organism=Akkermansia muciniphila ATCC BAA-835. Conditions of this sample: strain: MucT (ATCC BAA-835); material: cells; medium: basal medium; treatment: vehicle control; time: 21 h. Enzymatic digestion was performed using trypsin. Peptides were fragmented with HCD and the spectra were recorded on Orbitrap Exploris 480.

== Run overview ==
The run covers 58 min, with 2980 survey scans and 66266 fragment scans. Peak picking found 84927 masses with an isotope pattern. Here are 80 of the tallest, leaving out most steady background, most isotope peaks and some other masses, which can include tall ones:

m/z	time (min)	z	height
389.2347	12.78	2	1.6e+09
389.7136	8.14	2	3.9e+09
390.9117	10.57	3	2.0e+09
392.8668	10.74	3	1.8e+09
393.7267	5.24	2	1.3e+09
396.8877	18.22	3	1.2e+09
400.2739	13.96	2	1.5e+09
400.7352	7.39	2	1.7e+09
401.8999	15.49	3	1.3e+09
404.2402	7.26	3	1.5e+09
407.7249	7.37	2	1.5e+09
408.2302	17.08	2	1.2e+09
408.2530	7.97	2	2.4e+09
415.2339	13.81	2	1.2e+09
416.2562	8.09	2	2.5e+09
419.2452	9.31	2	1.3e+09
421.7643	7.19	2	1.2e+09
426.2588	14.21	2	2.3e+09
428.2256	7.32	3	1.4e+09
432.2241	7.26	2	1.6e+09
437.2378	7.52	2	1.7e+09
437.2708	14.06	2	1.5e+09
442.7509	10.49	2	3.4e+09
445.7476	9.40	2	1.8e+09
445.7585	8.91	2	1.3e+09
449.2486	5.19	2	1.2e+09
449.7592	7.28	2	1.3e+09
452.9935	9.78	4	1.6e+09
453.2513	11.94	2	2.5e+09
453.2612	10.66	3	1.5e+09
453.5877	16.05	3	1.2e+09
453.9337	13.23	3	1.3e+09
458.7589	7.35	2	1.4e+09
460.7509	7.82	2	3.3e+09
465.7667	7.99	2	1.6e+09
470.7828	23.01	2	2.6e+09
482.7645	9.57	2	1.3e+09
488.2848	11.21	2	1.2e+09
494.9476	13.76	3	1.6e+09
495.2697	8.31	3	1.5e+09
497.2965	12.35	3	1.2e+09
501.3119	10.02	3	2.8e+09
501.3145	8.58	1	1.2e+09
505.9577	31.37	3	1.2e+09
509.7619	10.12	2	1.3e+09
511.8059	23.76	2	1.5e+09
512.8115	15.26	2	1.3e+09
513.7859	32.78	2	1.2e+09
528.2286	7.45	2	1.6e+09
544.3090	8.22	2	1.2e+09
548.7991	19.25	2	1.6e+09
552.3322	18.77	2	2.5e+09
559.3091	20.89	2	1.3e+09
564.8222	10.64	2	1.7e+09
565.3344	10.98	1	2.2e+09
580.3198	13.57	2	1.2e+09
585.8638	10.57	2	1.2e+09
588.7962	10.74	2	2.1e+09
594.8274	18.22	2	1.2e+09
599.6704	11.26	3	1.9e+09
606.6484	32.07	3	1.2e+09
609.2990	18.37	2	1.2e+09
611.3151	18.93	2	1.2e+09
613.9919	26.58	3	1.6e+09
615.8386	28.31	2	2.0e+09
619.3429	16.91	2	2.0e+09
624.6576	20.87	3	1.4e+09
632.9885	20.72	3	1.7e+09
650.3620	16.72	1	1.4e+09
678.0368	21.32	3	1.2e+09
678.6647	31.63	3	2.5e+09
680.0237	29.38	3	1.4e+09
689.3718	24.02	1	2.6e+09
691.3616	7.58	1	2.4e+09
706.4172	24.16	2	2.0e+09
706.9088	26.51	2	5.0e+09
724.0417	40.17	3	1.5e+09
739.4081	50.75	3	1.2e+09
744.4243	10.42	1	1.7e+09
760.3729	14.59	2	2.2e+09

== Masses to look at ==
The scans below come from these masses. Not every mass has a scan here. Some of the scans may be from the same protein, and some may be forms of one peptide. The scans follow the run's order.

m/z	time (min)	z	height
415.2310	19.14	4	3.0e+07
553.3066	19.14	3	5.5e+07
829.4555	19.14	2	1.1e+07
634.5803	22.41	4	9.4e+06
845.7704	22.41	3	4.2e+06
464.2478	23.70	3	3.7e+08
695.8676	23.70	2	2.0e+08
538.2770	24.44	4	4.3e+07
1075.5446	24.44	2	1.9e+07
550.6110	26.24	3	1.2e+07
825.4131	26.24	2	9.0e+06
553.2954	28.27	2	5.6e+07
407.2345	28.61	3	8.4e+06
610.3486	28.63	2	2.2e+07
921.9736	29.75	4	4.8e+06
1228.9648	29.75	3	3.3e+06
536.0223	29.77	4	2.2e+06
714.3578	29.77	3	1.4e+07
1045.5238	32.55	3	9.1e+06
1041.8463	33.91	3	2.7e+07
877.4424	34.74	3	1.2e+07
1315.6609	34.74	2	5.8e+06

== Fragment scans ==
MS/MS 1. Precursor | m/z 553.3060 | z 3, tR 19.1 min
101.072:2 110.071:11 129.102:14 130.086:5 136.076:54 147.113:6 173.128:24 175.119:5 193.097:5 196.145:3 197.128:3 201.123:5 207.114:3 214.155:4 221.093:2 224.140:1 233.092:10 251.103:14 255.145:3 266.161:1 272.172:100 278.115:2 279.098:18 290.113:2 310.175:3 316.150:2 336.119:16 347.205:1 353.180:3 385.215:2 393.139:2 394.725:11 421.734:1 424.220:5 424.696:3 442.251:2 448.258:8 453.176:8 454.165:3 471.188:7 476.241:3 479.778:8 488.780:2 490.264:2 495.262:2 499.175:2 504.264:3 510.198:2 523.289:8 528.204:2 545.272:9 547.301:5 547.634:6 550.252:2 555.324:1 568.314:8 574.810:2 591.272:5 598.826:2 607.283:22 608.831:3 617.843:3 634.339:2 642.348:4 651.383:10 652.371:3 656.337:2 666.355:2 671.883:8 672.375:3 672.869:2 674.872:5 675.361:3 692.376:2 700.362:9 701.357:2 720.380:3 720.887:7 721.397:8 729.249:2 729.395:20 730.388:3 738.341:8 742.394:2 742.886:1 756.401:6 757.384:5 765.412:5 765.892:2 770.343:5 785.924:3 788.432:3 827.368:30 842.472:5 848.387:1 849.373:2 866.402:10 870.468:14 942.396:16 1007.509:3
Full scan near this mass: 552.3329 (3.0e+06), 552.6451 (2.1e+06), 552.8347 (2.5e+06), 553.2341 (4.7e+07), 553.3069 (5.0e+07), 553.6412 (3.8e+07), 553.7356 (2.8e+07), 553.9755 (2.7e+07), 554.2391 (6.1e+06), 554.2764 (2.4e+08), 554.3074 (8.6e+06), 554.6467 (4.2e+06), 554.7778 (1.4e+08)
Peptide matches:
- SLDLRDGIHKVNYK: 99%
Fragment matches: 110.07 (imm. H); 129.10 (y_1-H2O+); 130.09 (y_1-NH3+); 136.08 (imm. Y); 147.11 (y_1+); 173.13 (a_2+); 201.12 (b_2+); 310.18 (y_2+); 316.15 (b_3+); 394.73 (y_6++); 424.22 (y_3+); 448.26 (y_11+++); 479.78 (y_8++); 495.26 (b_9-H2O++); 504.26 (b_9++); 523.29 (y_4+); 547.30 (prec-H2O+++); 547.63 (prec-NH3+++); 568.31 (b_10++); 617.84 (b_11++); 651.38 (y_5+); 666.36 (b_12-NH3++); 671.88 (y_11++); 674.87 (b_12++); 700.36 (b_6+); 720.89 (y_12-NH3++); 729.40 (y_12++); 756.40 (b_13++); 757.38 (b_7+); 842.47 (a_8+); 870.47 (b_8+)
Probable co-eluting peptide: QIQFDETAR [z=2] - 175.12 (y_1+); 347.21 (y_3+); 591.27 (y_5+); 738.34 (y_6+); 866.40 (y_7+)

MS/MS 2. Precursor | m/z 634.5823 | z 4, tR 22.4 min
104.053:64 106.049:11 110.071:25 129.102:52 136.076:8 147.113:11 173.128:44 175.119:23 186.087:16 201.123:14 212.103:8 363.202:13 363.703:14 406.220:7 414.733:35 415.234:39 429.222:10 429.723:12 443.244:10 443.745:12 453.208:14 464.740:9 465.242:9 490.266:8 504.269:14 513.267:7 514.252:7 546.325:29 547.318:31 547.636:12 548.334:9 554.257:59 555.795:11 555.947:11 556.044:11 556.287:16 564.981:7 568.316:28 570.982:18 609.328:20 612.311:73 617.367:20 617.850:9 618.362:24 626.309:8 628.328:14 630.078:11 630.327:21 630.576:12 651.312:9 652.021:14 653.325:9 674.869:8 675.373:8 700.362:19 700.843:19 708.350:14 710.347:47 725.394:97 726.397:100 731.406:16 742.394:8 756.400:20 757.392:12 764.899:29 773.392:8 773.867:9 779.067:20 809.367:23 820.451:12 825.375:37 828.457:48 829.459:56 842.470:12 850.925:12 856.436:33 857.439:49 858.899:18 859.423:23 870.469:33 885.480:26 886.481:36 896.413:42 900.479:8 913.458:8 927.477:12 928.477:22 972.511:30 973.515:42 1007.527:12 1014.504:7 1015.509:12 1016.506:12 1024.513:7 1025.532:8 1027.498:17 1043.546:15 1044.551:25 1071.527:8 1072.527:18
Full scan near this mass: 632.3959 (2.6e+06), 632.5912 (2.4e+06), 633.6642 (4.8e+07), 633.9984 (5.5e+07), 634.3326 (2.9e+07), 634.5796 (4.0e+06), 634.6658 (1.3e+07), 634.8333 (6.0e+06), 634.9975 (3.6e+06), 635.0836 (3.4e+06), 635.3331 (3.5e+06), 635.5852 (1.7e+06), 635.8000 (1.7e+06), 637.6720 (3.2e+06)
Compared with scan 1, the neutral mass is about 877.40 Da heavier. Recurring here: scan 1's b_6+, b_7+, b_8+, b_9++, b_10++, b_11++, b_12++ and b_13++. Shifted by that mass: that scan's y_1+ to 1024.51 (y_9+ here).
Peptide matches:
- SLDLRDGIHKVNYKADGVTYDR: 99%
Fragment matches: 110.07 (imm. H); 136.08 (imm. Y); 173.13 (a_2+); 175.12 (y_1+); 201.12 (b_2+); 363.20 (internal YKA); 453.21 (y_3+); 504.27 (b_9++); 554.26 (y_4+); 555.80 (y_19++++); 555.95 (y_14+++); 556.04 (y_19++++ isotope); 568.32 (b_10++); 570.98 (b_15+++); 609.33 (b_16+++); 617.85 (b_11++); 628.33 (b_17+++); 630.08 (prec-H2O++++); 630.33 (prec-NH3++++); 630.58 (prec-NH3++++ isotope); 651.31 (y_11++); 653.33 (y_5+); 674.87 (b_12++); 675.37 (b_12++ isotope); 700.36 (b_6+); 700.84 (y_12++); 710.35 (y_6+); 756.40 (b_13++); 757.39 (b_7+); 764.90 (y_13++); 779.07 (y_20+++); 820.45 (b_14++); 825.38 (y_7+); 842.47 (a_8+); 870.47 (b_8+); 896.41 (y_8+); 1007.53 (b_9+); 1024.51 (y_9+)
Probable co-eluting peptide: RPSGVDIMASGPNAGTQLK [z=3] - 147.11 (y_1+); 546.33 (y_5+); 612.31 (b_6+); 725.39 (b_7+); 731.41 (y_7+); 828.46 (y_8+); 856.44 (b_8+); 885.48 (y_9+); 927.48 (b_9+); 972.51 (y_10+); 1014.50 (b_10+); 1043.55 (y_11+); 1071.53 (b_11+)

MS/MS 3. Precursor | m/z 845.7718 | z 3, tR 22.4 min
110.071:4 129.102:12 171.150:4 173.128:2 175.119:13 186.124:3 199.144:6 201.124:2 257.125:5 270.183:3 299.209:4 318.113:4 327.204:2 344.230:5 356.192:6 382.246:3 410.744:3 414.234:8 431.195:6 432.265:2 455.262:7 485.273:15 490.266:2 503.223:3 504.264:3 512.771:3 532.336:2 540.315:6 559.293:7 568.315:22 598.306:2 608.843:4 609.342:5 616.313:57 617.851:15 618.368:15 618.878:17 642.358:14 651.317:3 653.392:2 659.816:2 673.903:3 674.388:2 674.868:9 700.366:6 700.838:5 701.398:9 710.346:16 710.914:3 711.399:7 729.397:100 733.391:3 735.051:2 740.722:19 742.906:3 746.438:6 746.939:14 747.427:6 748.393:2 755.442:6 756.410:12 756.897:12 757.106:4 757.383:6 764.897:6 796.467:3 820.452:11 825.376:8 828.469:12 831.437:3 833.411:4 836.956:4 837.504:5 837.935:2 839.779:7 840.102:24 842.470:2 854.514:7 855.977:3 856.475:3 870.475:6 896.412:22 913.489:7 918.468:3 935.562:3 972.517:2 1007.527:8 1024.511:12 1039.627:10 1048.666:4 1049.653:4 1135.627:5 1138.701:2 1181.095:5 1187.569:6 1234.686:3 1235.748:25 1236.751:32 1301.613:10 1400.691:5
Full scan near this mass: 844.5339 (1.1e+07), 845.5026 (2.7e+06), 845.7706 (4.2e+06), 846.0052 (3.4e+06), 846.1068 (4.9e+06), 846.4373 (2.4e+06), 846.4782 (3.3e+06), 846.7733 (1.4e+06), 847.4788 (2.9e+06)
The same neutral mass as scan 2, at another charge and at about the same time. Recurring here: that scan's y_1+, y_6+, y_7+, y_8+, y_9+, y_11++, y_12++ and y_13++.
Peptide matches:
- SLDLRDGIHKVNYKADGVTYDR: 99%
Fragment matches: 110.07 (imm. H); 173.13 (a_2+); 175.12 (y_1+); 201.12 (b_2+); 504.26 (b_9++); 568.32 (b_10++); 608.84 (b_11-H2O++); 609.34 (b_11-NH3++); 617.85 (b_11++); 651.32 (y_11++); 674.87 (b_12++); 700.37 (b_6+); 700.84 (y_12++); 710.35 (y_6+); 740.72 (y_19+++); 756.41 (b_13++); 757.38 (b_7+); 764.90 (y_13++); 820.45 (b_14++); 825.38 (y_7+); 833.41 (y_14++); 839.78 (prec-H2O+++); 840.10 (prec-NH3+++); 842.47 (a_8+); 855.98 (b_15++); 856.48 (b_15++ isotope); 870.48 (b_8+); 896.41 (y_8+); 913.49 (b_16++); 918.47 (y_16++); 1007.53 (b_9+); 1024.51 (y_9+); 1135.63 (b_10+); 1181.10 (b_21++); 1187.57 (y_10+); 1234.69 (b_11+); 1301.61 (y_11+); 1400.69 (y_12+)

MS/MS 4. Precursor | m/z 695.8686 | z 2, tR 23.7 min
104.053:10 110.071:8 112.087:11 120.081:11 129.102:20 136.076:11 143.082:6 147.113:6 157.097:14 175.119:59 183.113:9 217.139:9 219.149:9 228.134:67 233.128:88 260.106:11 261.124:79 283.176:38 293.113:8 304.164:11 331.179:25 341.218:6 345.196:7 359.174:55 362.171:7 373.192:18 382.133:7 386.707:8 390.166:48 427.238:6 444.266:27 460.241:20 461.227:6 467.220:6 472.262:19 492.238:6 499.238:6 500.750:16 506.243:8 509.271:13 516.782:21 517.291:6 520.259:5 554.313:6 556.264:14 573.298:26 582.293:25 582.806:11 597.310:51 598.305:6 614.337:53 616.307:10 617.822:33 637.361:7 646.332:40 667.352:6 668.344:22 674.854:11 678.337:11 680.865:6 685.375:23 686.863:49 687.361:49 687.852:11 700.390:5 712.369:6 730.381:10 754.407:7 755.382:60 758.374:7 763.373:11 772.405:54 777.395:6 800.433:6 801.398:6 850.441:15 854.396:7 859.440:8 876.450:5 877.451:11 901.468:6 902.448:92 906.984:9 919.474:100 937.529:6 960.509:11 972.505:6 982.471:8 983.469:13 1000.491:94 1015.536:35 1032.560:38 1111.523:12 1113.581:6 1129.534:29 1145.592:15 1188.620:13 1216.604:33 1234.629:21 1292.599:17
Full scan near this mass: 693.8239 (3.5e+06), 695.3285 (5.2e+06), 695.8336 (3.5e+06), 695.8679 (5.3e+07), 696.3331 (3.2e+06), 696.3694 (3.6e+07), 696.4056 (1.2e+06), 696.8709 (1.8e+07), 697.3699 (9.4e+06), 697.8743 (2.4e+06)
Peptide matches:
- VGAMIFSAPGRER: 99%
Fragment matches: 104.05 (imm. M); 112.09 (imm. R-NH3); 120.08 (imm. F); 129.10 (a_2+); 157.10 (b_2+); 175.12 (y_1+); 228.13 (b_3+); 260.11 (internal GAM); 304.16 (y_2+); 331.18 (a_4+); 359.17 (b_4+); 373.19 (internal GAMI); 386.71 (y_7++); 444.27 (a_5+); 460.24 (y_8++); 472.26 (b_5+); 516.78 (y_9++); 573.30 (y_10-H2O++); 597.31 (y_5-NH3+); 614.34 (y_5+); 617.82 (y_11++); 646.33 (y_12++); 668.34 (y_6-NH3+); 685.38 (y_6+); 686.86 (prec-H2O++); 687.36 (prec-H2O++ isotope); 755.38 (y_7-NH3+); 772.41 (y_7+); 777.40 (b_8+); 901.47 (y_8-H2O+); 902.45 (y_8-NH3+); 919.47 (y_8+); 1015.54 (y_9-NH3+); 1032.56 (y_9+); 1145.59 (y_10-H2O+); 1188.62 (a_12+); 1216.60 (b_12+); 1234.63 (y_11+)

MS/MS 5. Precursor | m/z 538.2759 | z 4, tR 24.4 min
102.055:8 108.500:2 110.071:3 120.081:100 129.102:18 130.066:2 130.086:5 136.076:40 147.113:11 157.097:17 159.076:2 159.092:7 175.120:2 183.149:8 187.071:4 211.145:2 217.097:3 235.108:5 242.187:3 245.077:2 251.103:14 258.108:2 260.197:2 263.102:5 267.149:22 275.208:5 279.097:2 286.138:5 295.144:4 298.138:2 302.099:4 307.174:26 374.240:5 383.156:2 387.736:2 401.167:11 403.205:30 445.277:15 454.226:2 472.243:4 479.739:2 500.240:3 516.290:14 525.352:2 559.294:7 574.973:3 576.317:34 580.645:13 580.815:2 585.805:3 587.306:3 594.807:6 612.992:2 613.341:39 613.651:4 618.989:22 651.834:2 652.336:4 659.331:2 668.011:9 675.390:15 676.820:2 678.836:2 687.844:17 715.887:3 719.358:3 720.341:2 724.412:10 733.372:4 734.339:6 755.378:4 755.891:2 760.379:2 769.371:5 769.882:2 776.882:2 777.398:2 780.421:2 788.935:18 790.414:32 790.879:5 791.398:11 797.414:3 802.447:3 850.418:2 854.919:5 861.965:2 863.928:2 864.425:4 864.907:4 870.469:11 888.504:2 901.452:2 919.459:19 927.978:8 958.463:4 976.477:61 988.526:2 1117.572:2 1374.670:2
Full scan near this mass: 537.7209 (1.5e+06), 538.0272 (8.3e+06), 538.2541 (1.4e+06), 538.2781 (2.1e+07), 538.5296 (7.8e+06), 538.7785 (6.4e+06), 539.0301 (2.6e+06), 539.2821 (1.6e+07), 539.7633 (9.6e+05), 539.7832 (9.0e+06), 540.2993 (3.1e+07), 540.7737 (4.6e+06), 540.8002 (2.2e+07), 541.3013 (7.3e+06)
Peptide matches:
- YRKPASVWEAEGYPIGNGR: 99%
Fragment matches: 102.06 (imm. E); 136.08 (imm. Y); 159.09 (imm. W); 175.12 (y_1+); 258.11 (internal AEG); 307.17 (y_6++); 403.21 (y_4+); 516.29 (y_5+); 559.29 (b_9++); 585.81 (b_10-H2O++); 594.81 (b_10++); 613.34 (y_6+); 659.33 (b_11++); 678.84 (b_12-H2O++); 687.84 (b_12++); 760.38 (b_13-H2O++); 769.37 (b_13++); 802.45 (b_7+); 988.53 (b_8+); 1117.57 (b_9+); 1374.67 (b_12+)

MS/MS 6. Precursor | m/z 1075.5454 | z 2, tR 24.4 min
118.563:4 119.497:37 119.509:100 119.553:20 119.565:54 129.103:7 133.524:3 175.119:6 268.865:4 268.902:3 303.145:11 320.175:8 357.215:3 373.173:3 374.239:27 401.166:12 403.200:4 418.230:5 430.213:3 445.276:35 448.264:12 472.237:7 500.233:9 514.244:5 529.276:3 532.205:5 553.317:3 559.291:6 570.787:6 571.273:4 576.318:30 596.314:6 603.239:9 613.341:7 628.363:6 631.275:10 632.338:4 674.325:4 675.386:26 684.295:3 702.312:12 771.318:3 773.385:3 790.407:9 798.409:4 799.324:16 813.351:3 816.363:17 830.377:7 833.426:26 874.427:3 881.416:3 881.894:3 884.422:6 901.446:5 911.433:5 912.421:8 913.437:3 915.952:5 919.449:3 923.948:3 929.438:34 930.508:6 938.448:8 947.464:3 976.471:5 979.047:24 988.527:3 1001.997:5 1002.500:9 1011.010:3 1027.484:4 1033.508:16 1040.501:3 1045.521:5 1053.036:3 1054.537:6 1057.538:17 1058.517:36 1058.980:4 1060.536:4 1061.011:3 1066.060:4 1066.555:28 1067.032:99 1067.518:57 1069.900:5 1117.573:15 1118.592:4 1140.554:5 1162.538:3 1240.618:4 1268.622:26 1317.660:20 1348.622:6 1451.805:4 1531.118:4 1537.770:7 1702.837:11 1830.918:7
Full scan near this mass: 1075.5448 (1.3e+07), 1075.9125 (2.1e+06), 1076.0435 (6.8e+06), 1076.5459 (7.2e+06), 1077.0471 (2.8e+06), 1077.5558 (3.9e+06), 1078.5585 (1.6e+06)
The same neutral mass as scan 5, at another charge and at about the same time. Shared peaks include that scan's b_8+, b_9+, b_9++, y_1+, y_4+ and y_6+.
Peptide matches:
- YRKPASVWEAEGYPIGNGR: 99%
Fragment matches: 175.12 (y_1+); 303.15 (b_2-NH3+); 320.18 (b_2+); 403.20 (y_4+); 448.26 (b_3+); 559.29 (b_9++); 596.31 (y_6-NH3+); 613.34 (y_6+); 833.43 (y_8+); 874.43 (b_15++); 915.95 (y_17++); 988.53 (b_8+); 1033.51 (y_10+); 1066.56 (prec-H2O++); 1067.03 (prec-NH3++); 1117.57 (b_9+); 1162.54 (y_11+); 1317.66 (b_11+); 1348.62 (y_12+); 1537.77 (b_13+); 1702.84 (y_16+); 1830.92 (y_17+)

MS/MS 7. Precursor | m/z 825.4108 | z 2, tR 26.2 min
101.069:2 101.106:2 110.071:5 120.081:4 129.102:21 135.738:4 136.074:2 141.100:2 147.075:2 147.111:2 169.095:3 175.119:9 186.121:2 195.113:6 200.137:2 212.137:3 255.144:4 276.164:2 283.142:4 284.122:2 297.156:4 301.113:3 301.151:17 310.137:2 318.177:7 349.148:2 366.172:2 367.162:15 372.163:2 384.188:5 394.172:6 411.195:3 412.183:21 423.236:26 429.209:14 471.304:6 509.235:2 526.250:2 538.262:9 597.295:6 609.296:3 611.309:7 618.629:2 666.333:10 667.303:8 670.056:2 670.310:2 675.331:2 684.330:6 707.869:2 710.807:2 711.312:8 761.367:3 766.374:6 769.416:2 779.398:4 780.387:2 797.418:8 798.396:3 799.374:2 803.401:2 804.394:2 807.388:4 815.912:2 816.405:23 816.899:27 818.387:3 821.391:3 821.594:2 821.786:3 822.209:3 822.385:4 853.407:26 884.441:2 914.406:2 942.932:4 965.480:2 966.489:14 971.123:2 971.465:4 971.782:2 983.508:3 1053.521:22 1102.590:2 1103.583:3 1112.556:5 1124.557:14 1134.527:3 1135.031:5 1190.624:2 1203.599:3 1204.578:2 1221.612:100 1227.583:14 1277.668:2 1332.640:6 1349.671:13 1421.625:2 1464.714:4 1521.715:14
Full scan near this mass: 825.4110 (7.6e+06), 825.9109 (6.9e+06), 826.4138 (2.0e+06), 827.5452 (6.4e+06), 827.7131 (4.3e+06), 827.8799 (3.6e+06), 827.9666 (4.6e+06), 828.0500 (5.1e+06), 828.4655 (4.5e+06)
Peptide matches:
- KGDQPASLSVEDFTR: 99%
Fragment matches: 101.07 (imm. Q); 101.11 (a_1+); 120.08 (imm. F); 169.10 (b_2-NH3+); 175.12 (y_1+); 186.12 (b_2+); 276.16 (y_2+); 283.14 (b_3-H2O+); 284.12 (b_3-NH3+); 297.16 (internal QPA); 301.11 (internal GDQ); 301.15 (b_3+); 384.19 (internal QPAS); 411.20 (b_4-H2O+); 412.18 (b_4-NH3+); 423.24 (y_3+); 429.21 (b_4+); 509.24 (b_5-NH3+); 538.26 (y_4+); 597.30 (b_6+); 611.31 (y_11++); 667.30 (y_5+); 675.33 (y_12++); 684.33 (b_7+); 761.37 (y_14++); 766.37 (y_6+); 769.42 (a_8+); 779.40 (b_8-H2O+); 780.39 (b_8-NH3+); 797.42 (b_8+); 816.41 (prec-H2O++); 816.90 (prec-NH3++); 853.41 (y_7+); 884.44 (b_9+); 966.49 (y_8+); 983.51 (b_10+); 1053.52 (y_9+); 1112.56 (b_11+); 1124.56 (y_10+); 1203.60 (y_11-H2O+); 1204.58 (y_11-NH3+); 1221.61 (y_11+); 1227.58 (b_12+); 1332.64 (y_12-NH3+); 1349.67 (y_12+); 1521.72 (y_14+)

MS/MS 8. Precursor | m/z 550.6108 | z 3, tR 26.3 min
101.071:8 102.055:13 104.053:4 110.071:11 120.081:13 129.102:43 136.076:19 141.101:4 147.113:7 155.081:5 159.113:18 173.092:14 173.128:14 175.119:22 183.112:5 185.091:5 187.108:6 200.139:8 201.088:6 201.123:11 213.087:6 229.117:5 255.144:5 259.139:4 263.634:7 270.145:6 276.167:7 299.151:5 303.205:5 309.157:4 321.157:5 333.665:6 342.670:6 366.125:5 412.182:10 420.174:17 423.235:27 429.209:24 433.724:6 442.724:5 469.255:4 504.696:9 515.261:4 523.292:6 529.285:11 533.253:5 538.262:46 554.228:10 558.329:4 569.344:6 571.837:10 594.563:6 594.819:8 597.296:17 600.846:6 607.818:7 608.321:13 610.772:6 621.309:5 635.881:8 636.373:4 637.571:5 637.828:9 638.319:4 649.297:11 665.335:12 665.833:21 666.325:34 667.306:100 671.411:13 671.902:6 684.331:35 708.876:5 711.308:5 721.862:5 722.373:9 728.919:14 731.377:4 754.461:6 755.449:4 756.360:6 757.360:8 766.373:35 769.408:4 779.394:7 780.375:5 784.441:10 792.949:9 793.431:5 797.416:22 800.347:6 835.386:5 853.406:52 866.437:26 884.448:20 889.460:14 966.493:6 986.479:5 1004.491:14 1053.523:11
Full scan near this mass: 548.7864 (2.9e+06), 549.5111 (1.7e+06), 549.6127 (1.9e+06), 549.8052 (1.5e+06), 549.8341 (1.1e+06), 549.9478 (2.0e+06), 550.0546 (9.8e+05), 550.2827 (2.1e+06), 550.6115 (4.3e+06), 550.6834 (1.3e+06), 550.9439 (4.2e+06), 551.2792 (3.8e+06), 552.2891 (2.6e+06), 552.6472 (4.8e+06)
Same neutral mass as scan 7, at another charge and at about the same time. Recurring here: scan 7's y_2+, y_3+, y_4+, y_5+, y_6+, y_7+, y_8+ and y_9+.
Peptide matches:
- KGDQPASLSVEDFTR: 99%
Fragment matches: 101.07 (imm. Q); 102.06 (imm. E); 120.08 (imm. F); 159.11 (internal SV-CO); 173.13 (internal SL-CO); 175.12 (y_1+); 183.11 (internal SL-H2O); 187.11 (internal SV); 201.12 (internal SL); 229.12 (internal VE); 259.14 (y_2-NH3+); 263.63 (b_5++); 276.17 (y_2+); 299.15 (b_6++); 333.67 (b_7-H2O++); 342.67 (b_7++); 412.18 (b_4-NH3+); 423.24 (y_3+); 429.21 (b_4+); 433.72 (b_9-H2O++); 442.72 (b_9++); 538.26 (y_4+); 597.30 (b_6+); 649.30 (y_5-H2O+); 666.33 (b_7-H2O+); 667.31 (y_5+); 684.33 (b_7+); 766.37 (y_6+); 797.42 (b_8+); 853.41 (y_7+); 866.44 (b_9-H2O+); 884.45 (b_9+); 966.49 (y_8+); 1053.52 (y_9+)

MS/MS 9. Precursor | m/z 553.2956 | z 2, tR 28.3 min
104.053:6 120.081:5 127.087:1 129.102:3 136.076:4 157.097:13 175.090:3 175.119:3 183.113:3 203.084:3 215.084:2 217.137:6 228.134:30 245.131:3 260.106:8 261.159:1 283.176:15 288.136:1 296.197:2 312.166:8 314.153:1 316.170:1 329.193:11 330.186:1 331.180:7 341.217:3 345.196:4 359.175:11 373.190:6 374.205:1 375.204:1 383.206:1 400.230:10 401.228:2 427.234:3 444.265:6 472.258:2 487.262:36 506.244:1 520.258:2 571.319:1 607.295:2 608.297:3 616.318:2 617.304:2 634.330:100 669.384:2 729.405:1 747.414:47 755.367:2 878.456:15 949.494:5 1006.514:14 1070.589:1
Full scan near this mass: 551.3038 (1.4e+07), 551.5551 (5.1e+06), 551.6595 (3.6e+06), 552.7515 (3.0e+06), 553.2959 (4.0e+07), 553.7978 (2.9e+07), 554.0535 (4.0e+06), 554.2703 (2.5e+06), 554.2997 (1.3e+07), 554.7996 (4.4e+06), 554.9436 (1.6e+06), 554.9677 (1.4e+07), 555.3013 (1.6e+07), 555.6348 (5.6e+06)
Compared with scan 4, this peptide measures about 285.15 Da lighter. The peaks in common include scan 4's b_2+, b_3+, b_4+, b_5+ and y_1+. Shifted by that mass: that scan's y_5+ to 329.19 (y_3+ here), y_6+ to 400.23 (y_4+ here), y_7+ to 487.26 (y_5+ here), y_8+ to 634.33 (y_6+ here), y_9+ to 747.41 (y_7+ here).
Peptide matches:
- VGAMIFSAPGR: 99%
Fragment matches: 104.05 (imm. M); 120.08 (imm. F); 129.10 (a_2+); 157.10 (b_2+); 175.09 (internal AM-CO); 175.12 (y_1+); 203.08 (internal AM); 217.14 (internal MI-CO); 228.13 (b_3+); 245.13 (internal MI); 260.11 (internal GAM); 261.16 (internal IF); 312.17 (y_3-NH3+); 316.17 (internal AMI); 329.19 (y_3+); 331.18 (a_4+); 359.18 (b_4+); 373.19 (internal GAMI); 383.21 (y_4-NH3+); 400.23 (y_4+); 444.27 (a_5+); 472.26 (b_5+); 487.26 (y_5+); 616.32 (y_6-H2O+); 617.30 (y_6-NH3+); 634.33 (y_6+); 729.41 (y_7-H2O+); 747.41 (y_7+); 878.46 (y_8+); 949.49 (y_9+); 1006.51 (y_10+)

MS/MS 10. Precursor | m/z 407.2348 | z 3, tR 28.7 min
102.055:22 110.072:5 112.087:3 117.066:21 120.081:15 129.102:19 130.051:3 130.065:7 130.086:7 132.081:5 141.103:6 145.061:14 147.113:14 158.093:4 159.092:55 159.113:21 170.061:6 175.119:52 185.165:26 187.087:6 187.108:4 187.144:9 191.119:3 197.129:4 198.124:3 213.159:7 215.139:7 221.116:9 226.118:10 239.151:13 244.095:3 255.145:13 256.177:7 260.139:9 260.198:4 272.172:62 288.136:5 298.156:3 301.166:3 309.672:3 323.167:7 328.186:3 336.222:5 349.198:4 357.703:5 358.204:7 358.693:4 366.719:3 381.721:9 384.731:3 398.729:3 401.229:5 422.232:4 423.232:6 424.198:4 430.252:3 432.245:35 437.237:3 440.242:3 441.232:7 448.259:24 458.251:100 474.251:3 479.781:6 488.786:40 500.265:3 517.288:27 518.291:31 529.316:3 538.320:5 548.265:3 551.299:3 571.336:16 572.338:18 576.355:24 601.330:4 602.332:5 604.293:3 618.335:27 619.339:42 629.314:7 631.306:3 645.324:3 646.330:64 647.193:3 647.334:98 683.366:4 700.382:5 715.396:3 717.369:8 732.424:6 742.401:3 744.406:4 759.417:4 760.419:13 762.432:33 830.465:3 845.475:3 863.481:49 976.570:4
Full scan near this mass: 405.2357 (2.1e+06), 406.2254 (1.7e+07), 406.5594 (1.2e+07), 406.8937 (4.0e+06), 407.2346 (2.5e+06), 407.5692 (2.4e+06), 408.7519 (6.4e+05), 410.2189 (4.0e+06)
Peptide matches:
- GSVITWKGMLK: 99%
Fragment matches: 117.07 (a_2+); 129.10 (y_1-H2O+); 130.09 (y_1-NH3+); 145.06 (b_2+); 147.11 (y_1+); 159.09 (imm. W); 226.12 (b_3-H2O+); 260.20 (y_2+); 381.72 (y_6++); 401.23 (prec-H2O+++); 430.25 (y_4-H2O+); 432.25 (y_7++); 448.26 (y_4+); 479.78 (y_8-H2O++); 488.79 (y_8++); 529.32 (y_9-H2O++); 538.32 (y_9++); 576.36 (y_5+); 762.43 (y_6+); 845.48 (y_7-H2O+); 863.48 (y_7+); 976.57 (y_8+)
Probable co-eluting peptide: VRFNEIWPR [z=3] - 175.12 (y_1+); 256.18 (b_2+); 272.17 (y_2+); 458.25 (y_3+); 517.29 (b_4+); 571.34 (y_4+); 646.33 (b_5+); 700.38 (y_5+); 759.42 (b_6+)

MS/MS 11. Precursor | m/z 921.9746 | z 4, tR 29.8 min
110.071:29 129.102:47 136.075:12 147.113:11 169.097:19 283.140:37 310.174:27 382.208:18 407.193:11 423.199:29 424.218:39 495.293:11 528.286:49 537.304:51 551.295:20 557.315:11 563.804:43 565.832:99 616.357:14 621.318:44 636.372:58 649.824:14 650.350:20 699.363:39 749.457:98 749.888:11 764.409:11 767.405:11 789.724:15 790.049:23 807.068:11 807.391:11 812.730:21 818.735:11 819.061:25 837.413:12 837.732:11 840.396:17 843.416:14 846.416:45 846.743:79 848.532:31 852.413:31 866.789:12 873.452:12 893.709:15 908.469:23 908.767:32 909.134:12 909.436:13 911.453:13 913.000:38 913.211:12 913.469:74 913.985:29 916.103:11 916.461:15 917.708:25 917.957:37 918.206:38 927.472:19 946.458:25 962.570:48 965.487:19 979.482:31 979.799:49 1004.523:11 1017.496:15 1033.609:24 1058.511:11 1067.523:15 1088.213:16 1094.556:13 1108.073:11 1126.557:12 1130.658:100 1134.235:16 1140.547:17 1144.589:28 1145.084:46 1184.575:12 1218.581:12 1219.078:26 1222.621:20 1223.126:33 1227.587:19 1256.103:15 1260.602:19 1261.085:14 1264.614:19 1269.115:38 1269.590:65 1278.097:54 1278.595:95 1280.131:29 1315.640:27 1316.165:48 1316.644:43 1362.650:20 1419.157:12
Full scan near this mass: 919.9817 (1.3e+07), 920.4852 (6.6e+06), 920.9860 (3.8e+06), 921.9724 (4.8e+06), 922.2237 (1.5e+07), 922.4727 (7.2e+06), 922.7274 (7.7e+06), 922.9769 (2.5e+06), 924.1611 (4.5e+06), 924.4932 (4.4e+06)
Peptide matches:
- DGIHKVNYKADGVTYDREAFSSTPANVLVLNYK: 99%
Fragment matches: 110.07 (imm. H); 129.10 (y_1-H2O+); 136.08 (imm. Y); 147.11 (y_1+); 169.10 (internal PA); 283.14 (internal PAN); 310.17 (y_2+); 382.21 (internal PANV); 407.19 (y_3-NH3+); 423.20 (b_4+); 424.22 (y_3+); 495.29 (internal PANVL); 528.29 (b_9++); 537.30 (y_4+); 551.30 (b_5+); 557.32 (y_10-NH3++); 563.80 (b_10++); 565.83 (y_10++); 616.36 (y_11++); 621.32 (b_11++); 636.37 (y_5+); 649.82 (b_12++); 650.35 (b_6+); 699.36 (b_13++); 749.46 (y_6+); 749.89 (b_14++); 764.41 (b_7+); 789.72 (b_21+++); 818.74 (b_22+++); 848.53 (y_7+); 852.41 (b_23+++); 917.71 (prec-NH3++++); 917.96 (prec-NH3++++ isotope); 918.21 (prec-NH3++++ 2nd isotope); 927.47 (b_8+); 946.46 (b_26+++); 962.57 (y_8+); 979.48 (b_27+++); 1033.61 (y_9+); 1058.51 (b_19-NH3++); 1088.21 (y_29+++); 1130.66 (y_10+); 1140.55 (b_20++); 1144.59 (y_20++); 1145.08 (y_20++ isotope); 1218.58 (b_22-H2O++); 1219.08 (b_22-NH3++); 1222.62 (y_22++); 1223.13 (y_22++ isotope); 1227.59 (b_22++); 1269.12 (b_23-H2O++); 1269.59 (b_23-NH3++); 1278.10 (b_23++); 1278.60 (b_23++ isotope); 1280.13 (y_23++); 1315.64 (y_24++); 1419.16 (b_26++)

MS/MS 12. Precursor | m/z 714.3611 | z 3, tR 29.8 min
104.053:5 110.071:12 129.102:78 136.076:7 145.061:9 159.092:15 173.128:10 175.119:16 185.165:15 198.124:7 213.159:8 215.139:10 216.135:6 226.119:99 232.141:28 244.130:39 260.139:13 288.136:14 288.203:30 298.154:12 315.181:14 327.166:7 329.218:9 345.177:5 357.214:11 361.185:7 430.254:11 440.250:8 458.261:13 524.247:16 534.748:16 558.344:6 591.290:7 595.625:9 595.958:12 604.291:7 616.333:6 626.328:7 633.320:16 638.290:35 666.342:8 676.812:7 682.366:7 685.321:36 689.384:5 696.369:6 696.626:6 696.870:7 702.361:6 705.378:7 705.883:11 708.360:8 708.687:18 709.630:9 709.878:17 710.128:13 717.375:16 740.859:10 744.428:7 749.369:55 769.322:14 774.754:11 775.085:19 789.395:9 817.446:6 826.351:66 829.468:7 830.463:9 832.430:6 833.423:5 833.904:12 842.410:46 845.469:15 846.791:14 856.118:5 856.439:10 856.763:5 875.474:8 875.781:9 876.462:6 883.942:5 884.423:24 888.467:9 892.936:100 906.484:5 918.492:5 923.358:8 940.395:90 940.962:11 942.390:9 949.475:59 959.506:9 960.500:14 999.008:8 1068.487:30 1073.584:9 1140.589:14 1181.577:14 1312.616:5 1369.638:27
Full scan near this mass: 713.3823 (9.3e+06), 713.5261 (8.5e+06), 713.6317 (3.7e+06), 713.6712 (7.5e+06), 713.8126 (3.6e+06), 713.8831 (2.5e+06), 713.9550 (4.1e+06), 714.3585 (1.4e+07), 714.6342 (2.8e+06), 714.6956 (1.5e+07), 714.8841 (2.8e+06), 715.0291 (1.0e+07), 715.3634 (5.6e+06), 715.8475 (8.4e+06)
Against scan 10, this peptide measures about 921.38 Da heavier. Recurring here: scan 10's b_2+. Moved by the same mass, divided by the ion's charge: that scan's y_1+ to 1068.49 (y_9+ here), y_2+ to 1181.58 (y_10+ here), y_4+ to 1369.64 (y_12+ here), y_6++ to 842.41 (y_14++ here), y_7++ to 892.94 (y_15++ here).
Peptide matches:
- GSVITWKGMLKNGMNYEGR: 99%
Fragment matches: 104.05 (imm. M); 136.08 (imm. Y); 145.06 (b_2+); 159.09 (imm. W); 175.12 (y_1+); 185.17 (internal VI-CO); 213.16 (internal VI); 215.14 (internal IT); 216.14 (a_3+); 226.12 (b_3-H2O+); 232.14 (y_2+); 244.13 (b_3+); 260.14 (internal TW-CO); 288.14 (internal TW); 315.18 (internal WK); 329.22 (a_4+); 357.21 (b_4+); 361.19 (y_3+); 440.25 (b_5-H2O+); 458.26 (b_5+); 524.25 (y_4+); 534.75 (y_9++); 591.29 (y_10++); 626.33 (b_6-H2O+); 633.32 (y_16+++); 638.29 (y_5+); 666.34 (y_17+++); 676.81 (y_12-NH3++); 685.32 (y_12++); 708.36 (prec-H2O+++); 708.69 (prec-NH3+++); 740.86 (y_13-NH3++); 749.37 (y_13++); 826.35 (y_7+); 833.90 (y_14-NH3++); 842.41 (y_14++); 884.42 (y_15-NH3++); 892.94 (y_15++); 940.40 (y_8+); 940.96 (y_16-NH3++); 949.48 (y_16++); 960.50 (b_9+); 999.01 (y_17++); 1068.49 (y_9+); 1073.58 (b_10+); 1181.58 (y_10+); 1312.62 (y_11+); 1369.64 (y_12+)

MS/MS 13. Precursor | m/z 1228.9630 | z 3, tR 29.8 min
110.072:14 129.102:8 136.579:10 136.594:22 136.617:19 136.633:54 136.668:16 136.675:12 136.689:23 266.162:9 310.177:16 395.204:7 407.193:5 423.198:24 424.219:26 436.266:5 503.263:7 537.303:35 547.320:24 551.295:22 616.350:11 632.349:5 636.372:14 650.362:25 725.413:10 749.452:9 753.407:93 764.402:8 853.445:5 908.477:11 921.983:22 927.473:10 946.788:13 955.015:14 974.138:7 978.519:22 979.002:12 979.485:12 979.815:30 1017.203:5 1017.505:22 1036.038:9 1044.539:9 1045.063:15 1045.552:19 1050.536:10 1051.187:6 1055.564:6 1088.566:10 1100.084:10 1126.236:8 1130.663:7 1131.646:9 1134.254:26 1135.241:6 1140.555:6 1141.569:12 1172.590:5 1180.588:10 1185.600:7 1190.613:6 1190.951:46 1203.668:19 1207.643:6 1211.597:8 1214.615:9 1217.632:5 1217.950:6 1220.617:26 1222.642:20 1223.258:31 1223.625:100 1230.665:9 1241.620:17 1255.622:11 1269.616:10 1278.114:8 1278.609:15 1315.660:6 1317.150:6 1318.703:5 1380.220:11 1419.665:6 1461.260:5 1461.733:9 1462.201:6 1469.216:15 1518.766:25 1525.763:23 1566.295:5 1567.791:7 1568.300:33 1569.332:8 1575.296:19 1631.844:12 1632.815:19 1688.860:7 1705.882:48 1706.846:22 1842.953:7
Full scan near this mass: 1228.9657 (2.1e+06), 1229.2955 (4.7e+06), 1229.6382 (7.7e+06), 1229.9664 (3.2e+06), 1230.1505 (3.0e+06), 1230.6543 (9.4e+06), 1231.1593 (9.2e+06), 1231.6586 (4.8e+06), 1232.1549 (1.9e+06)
The same neutral mass as scan 11, in a different charge state and at about the same time. Recurring here: that scan's y_3+, y_4+, y_5+, y_6+, y_10+, y_11++, y_22++ and y_24++.
Peptide matches:
- DGIHKVNYKADGVTYDREAFSSTPANVLVLNYK: 99%
Fragment matches: 110.07 (imm. H); 129.10 (y_1-H2O+); 310.18 (y_2+); 395.20 (a_4+); 407.19 (y_3-NH3+); 423.20 (b_4+); 424.22 (y_3+); 436.27 (internal GIHK); 537.30 (y_4+); 551.30 (b_5+); 616.35 (y_11++); 632.35 (b_6-H2O+); 636.37 (y_5+); 650.36 (b_6+); 749.45 (y_6+); 764.40 (b_7+); 927.47 (b_8+); 955.02 (y_17++); 1055.56 (b_9+); 1130.66 (y_10+); 1140.56 (b_20++); 1185.60 (y_21-NH3++); 1190.61 (y_32+++); 1222.64 (y_22++); 1223.63 (b_11-H2O+); 1241.62 (b_11+); 1269.62 (b_23-NH3++); 1278.11 (b_23++); 1278.61 (b_23++ isotope); 1315.66 (y_24++); 1566.30 (b_29-NH3++); 1567.79 (y_28++); 1631.84 (y_29++)

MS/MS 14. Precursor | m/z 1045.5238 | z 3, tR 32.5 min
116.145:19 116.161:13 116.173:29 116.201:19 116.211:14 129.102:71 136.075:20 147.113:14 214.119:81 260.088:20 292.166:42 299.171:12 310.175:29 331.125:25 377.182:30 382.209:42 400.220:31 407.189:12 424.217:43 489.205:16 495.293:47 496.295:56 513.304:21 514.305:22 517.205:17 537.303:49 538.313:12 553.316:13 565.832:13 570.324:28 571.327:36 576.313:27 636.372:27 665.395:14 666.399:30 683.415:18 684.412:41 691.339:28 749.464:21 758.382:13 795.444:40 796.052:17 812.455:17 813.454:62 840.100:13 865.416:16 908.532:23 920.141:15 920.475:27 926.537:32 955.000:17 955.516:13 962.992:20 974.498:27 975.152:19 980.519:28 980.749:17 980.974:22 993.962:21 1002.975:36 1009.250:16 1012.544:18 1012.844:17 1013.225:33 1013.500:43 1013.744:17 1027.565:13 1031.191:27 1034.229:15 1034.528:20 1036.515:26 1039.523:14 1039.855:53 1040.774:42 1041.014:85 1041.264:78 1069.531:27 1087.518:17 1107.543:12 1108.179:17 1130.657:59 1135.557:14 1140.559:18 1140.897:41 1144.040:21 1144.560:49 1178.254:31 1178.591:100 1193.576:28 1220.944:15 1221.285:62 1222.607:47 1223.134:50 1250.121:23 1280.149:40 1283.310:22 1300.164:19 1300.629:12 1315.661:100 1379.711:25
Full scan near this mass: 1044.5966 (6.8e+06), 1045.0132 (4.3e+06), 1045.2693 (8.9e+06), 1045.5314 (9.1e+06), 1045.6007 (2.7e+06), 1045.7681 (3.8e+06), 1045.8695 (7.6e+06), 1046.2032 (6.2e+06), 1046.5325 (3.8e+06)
Relative to scan 13, the neutral mass is about 550.32 Da lighter. Recurring here: that scan's y_2+, y_3+, y_4+, y_5+, y_6+, y_10+, y_17++ and y_24++. Shifted by that mass, divided by the ion's charge: that scan's b_23++ to 1002.98 (b_18++ here).
Peptide matches:
- VNYKADGVTYDREAFSSTPANVLVLNYK: 90%
Fragment matches: 129.10 (y_1-H2O+); 136.08 (imm. Y); 147.11 (y_1+); 214.12 (b_2+); 292.17 (y_2-H2O+); 310.18 (y_2+); 377.18 (b_3+); 382.21 (internal PANV); 407.19 (y_3-NH3+); 424.22 (y_3+); 495.29 (internal PANVL); 537.30 (y_4+); 565.83 (y_10++); 576.31 (b_5+); 636.37 (y_5+); 691.34 (b_6+); 749.46 (y_6+); 812.46 (y_15++); 865.42 (b_15++); 920.14 (y_25+++); 920.48 (y_25+++ isotope); 955.00 (y_17++); 974.50 (y_26+++); 993.96 (b_18-H2O++); 1002.98 (b_18++); 1012.54 (y_18++); 1039.52 (prec-H2O+++); 1039.86 (prec-NH3+++); 1130.66 (y_10+); 1135.56 (y_20-H2O++); 1144.04 (b_21++); 1144.56 (y_20++); 1193.58 (b_22++); 1222.61 (y_22++); 1250.12 (b_23++); 1280.15 (y_23++); 1315.66 (y_24++); 1379.71 (y_25++)

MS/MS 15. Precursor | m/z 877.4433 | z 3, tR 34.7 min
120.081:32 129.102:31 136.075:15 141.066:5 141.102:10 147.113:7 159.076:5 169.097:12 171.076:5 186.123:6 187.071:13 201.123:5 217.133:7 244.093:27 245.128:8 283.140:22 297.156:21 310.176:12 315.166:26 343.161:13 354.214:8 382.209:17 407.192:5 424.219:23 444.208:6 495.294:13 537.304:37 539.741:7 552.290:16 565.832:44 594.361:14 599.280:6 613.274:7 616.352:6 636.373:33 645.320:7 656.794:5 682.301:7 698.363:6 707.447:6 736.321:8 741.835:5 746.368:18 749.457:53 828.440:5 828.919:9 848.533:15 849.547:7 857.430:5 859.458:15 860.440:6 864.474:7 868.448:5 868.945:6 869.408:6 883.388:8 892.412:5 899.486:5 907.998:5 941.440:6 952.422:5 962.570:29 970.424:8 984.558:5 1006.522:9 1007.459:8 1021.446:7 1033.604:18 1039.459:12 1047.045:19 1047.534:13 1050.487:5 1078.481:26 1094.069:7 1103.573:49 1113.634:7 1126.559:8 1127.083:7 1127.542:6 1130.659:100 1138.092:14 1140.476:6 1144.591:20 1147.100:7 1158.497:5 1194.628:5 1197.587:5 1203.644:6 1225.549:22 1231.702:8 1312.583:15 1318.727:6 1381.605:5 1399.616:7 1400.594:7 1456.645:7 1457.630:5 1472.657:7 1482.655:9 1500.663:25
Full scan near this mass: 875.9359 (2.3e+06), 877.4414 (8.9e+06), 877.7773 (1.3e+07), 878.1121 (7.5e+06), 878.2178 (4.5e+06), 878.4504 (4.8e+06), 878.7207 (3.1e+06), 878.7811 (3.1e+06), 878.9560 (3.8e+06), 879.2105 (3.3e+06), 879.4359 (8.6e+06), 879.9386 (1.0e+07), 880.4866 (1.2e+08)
Relative to scan 14, this peptide measures about 504.24 Da lighter. The peaks in common include scan 14's y_1+, y_2+, y_3+, y_4+, y_5+, y_6+, y_10+ and y_10++. Shifted by that mass, divided by the ion's charge: scan 14's b_22++ to 941.44 (b_18++ here).
Peptide matches:
- ADGVTYDREAFSSTPANVLVLNYK: 99%
Fragment matches: 120.08 (imm. F); 129.10 (y_1-H2O+); 136.08 (imm. Y); 141.10 (internal PA-CO); 147.11 (y_1+); 159.08 (a_2+); 169.10 (internal PA); 187.07 (b_2+); 201.12 (internal VT); 244.09 (b_3+); 283.14 (internal PAN); 310.18 (y_2+); 315.17 (a_4+); 343.16 (b_4+); 382.21 (internal PANV); 407.19 (y_3-NH3+); 424.22 (y_3+); 444.21 (b_5+); 495.29 (internal PANVL); 537.30 (y_4+); 539.74 (b_10++); 565.83 (y_10++); 594.36 (internal PANVLV); 613.27 (b_11++); 616.35 (y_11++); 636.37 (y_5+); 656.79 (b_12++); 741.84 (b_14-H2O++); 749.46 (y_6+); 848.53 (y_7+); 868.45 (y_16-NH3++); 868.95 (y_16-NH3++ isotope); 883.39 (b_17-NH3++); 941.44 (b_18++); 962.57 (y_8+); 1033.60 (y_9+); 1050.49 (a_10+); 1078.48 (b_10+); 1094.07 (y_19++); 1113.63 (y_10-NH3+); 1130.66 (y_10+); 1144.59 (y_20++); 1225.55 (b_11+); 1231.70 (y_11+); 1312.58 (b_12+); 1318.73 (y_12+); 1381.61 (b_13-H2O+); 1399.62 (b_13+); 1472.66 (a_14+); 1482.66 (b_14-H2O+); 1500.66 (b_14+)
Probable co-eluting peptide: IKEEAEKAKIALSSTQSYDISLPFITADASGPK [z=4] - 645.32 (y_7+); 746.37 (y_8+); 859.46 (y_9+); 899.49 (b_8+); 1006.52 (y_10+); 1103.57 (y_11+)

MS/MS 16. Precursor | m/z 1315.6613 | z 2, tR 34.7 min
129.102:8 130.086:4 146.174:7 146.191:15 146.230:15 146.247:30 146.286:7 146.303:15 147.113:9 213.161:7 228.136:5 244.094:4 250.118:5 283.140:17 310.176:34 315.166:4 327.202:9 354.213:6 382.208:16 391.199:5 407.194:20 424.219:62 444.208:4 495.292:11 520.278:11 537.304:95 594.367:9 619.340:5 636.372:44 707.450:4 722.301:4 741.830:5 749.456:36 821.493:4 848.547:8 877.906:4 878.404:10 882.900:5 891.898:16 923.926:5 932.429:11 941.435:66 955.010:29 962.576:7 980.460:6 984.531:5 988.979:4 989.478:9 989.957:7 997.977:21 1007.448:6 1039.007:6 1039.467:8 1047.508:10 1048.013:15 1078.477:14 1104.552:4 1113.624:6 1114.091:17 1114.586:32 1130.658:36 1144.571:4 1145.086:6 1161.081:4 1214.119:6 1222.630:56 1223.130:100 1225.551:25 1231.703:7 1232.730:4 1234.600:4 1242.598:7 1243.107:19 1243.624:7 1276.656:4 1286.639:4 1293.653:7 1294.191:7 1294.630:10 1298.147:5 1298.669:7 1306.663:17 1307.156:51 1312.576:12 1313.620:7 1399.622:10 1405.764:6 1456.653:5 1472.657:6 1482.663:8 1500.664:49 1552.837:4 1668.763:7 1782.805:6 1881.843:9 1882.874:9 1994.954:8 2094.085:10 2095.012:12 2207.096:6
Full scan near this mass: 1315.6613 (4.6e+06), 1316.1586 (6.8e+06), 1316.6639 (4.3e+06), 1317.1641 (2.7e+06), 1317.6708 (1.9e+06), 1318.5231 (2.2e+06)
The same neutral mass as scan 15, at another charge and at about the same time. Shared peaks include scan 15's y_3+, y_4+, y_5+, y_6+, y_8+, y_10+, y_11+ and y_20++.
Peptide matches:
- ADGVTYDREAFSSTPANVLVLNYK: 99%
Fragment matches: 129.10 (y_1-H2O+); 130.09 (y_1-NH3+); 147.11 (y_1+); 213.16 (internal VL); 228.14 (internal LN); 244.09 (b_3+); 283.14 (internal PAN); 310.18 (y_2+); 327.20 (internal NVL); 382.21 (internal PANV); 391.20 (internal LNY); 407.19 (y_3-NH3+); 424.22 (y_3+); 444.21 (b_5+); 495.29 (internal PANVL); 520.28 (y_4-NH3+); 537.30 (y_4+); 619.34 (y_5-NH3+); 636.37 (y_5+); 722.30 (b_7+); 741.83 (b_14-H2O++); 749.46 (y_6+); 878.40 (b_8+); 882.90 (b_17-H2O++); 891.90 (b_17++); 932.43 (b_18-H2O++); 941.44 (b_18++); 955.01 (y_17++); 962.58 (y_8+); 988.98 (b_19-H2O++); 989.48 (b_19-NH3++); 997.98 (b_19++); 1007.45 (b_9+); 1039.01 (b_20-NH3++); 1047.51 (b_20++); 1048.01 (b_20++ isotope); 1078.48 (b_10+); 1113.62 (y_10-NH3+); 1130.66 (y_10+); 1144.57 (y_20++); 1161.08 (b_22++); 1214.12 (y_22-NH3++); 1222.63 (y_22++); 1223.13 (y_22++ isotope); 1225.55 (b_11+); 1231.70 (y_11+); 1242.60 (b_23++); 1243.11 (b_23++ isotope); 1306.66 (prec-H2O++); 1307.16 (prec-NH3++); 1312.58 (b_12+); 1399.62 (b_13+); 1405.76 (y_13+); 1472.66 (a_14+); 1482.66 (b_14-H2O+); 1500.66 (b_14+); 1552.84 (y_14+); 1668.76 (b_16+); 1782.81 (b_17+); 1881.84 (b_18+); 1994.95 (b_19+); 2207.10 (b_21+)

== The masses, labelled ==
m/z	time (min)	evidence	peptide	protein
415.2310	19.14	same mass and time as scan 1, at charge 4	SLDLRDGIHKVNYK	Glycosyl hydrolase (B2UR61)
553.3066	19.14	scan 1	SLDLRDGIHKVNYK	Glycosyl hydrolase (B2UR61)
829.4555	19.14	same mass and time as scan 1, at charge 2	SLDLRDGIHKVNYK	Glycosyl hydrolase (B2UR61)
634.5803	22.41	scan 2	SLDLRDGIHKVNYKADGVTYDR	Glycosyl hydrolase (B2UR61)
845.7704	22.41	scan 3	SLDLRDGIHKVNYKADGVTYDR	Glycosyl hydrolase (B2UR61)
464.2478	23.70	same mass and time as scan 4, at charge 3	VGAMIFSAPGRER	Glycosyl hydrolase (B2UR61)
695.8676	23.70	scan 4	VGAMIFSAPGRER	Glycosyl hydrolase (B2UR61)
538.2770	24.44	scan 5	YRKPASVWEAEGYPIGNGR	Glycosyl hydrolase (B2UR61)
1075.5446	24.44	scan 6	YRKPASVWEAEGYPIGNGR	Glycosyl hydrolase (B2UR61)
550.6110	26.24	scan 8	KGDQPASLSVEDFTR	Glycosyl hydrolase (B2UR61)
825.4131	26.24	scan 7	KGDQPASLSVEDFTR	Glycosyl hydrolase (B2UR61)
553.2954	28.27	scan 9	VGAMIFSAPGR	Glycosyl hydrolase (B2UR61)
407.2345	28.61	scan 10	GSVITWKGMLK	Glycosyl hydrolase (B2UR61)
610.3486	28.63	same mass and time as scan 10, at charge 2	GSVITWKGMLK	Glycosyl hydrolase (B2UR61)
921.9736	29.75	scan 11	DGIHKVNYKADGVTYDREAFSSTPANVLVLNYK	Glycosyl hydrolase (B2UR61)
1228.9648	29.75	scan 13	DGIHKVNYKADGVTYDREAFSSTPANVLVLNYK	Glycosyl hydrolase (B2UR61)
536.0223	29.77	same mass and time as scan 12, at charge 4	GSVITWKGMLKNGMNYEGR	Glycosyl hydrolase (B2UR61)
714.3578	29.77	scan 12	GSVITWKGMLKNGMNYEGR	Glycosyl hydrolase (B2UR61)
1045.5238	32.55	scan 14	VNYKADGVTYDREAFSSTPANVLVLNYK	Glycosyl hydrolase (B2UR61)
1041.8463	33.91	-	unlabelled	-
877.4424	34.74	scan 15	ADGVTYDREAFSSTPANVLVLNYK	Glycosyl hydrolase (B2UR61)
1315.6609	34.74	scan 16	ADGVTYDREAFSSTPANVLVLNYK	Glycosyl hydrolase (B2UR61)

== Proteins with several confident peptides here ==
- Scans 1, 2, 3, 4, 5, 6, 7, 8, 9, 10, 11, 12, 13, 14, 15 and 16: 11 peptides of Glycosyl hydrolase (Amuc_1120, B2UR61). These scans cover residues 56-87, 132-184 and 209-227 of its 796 residues.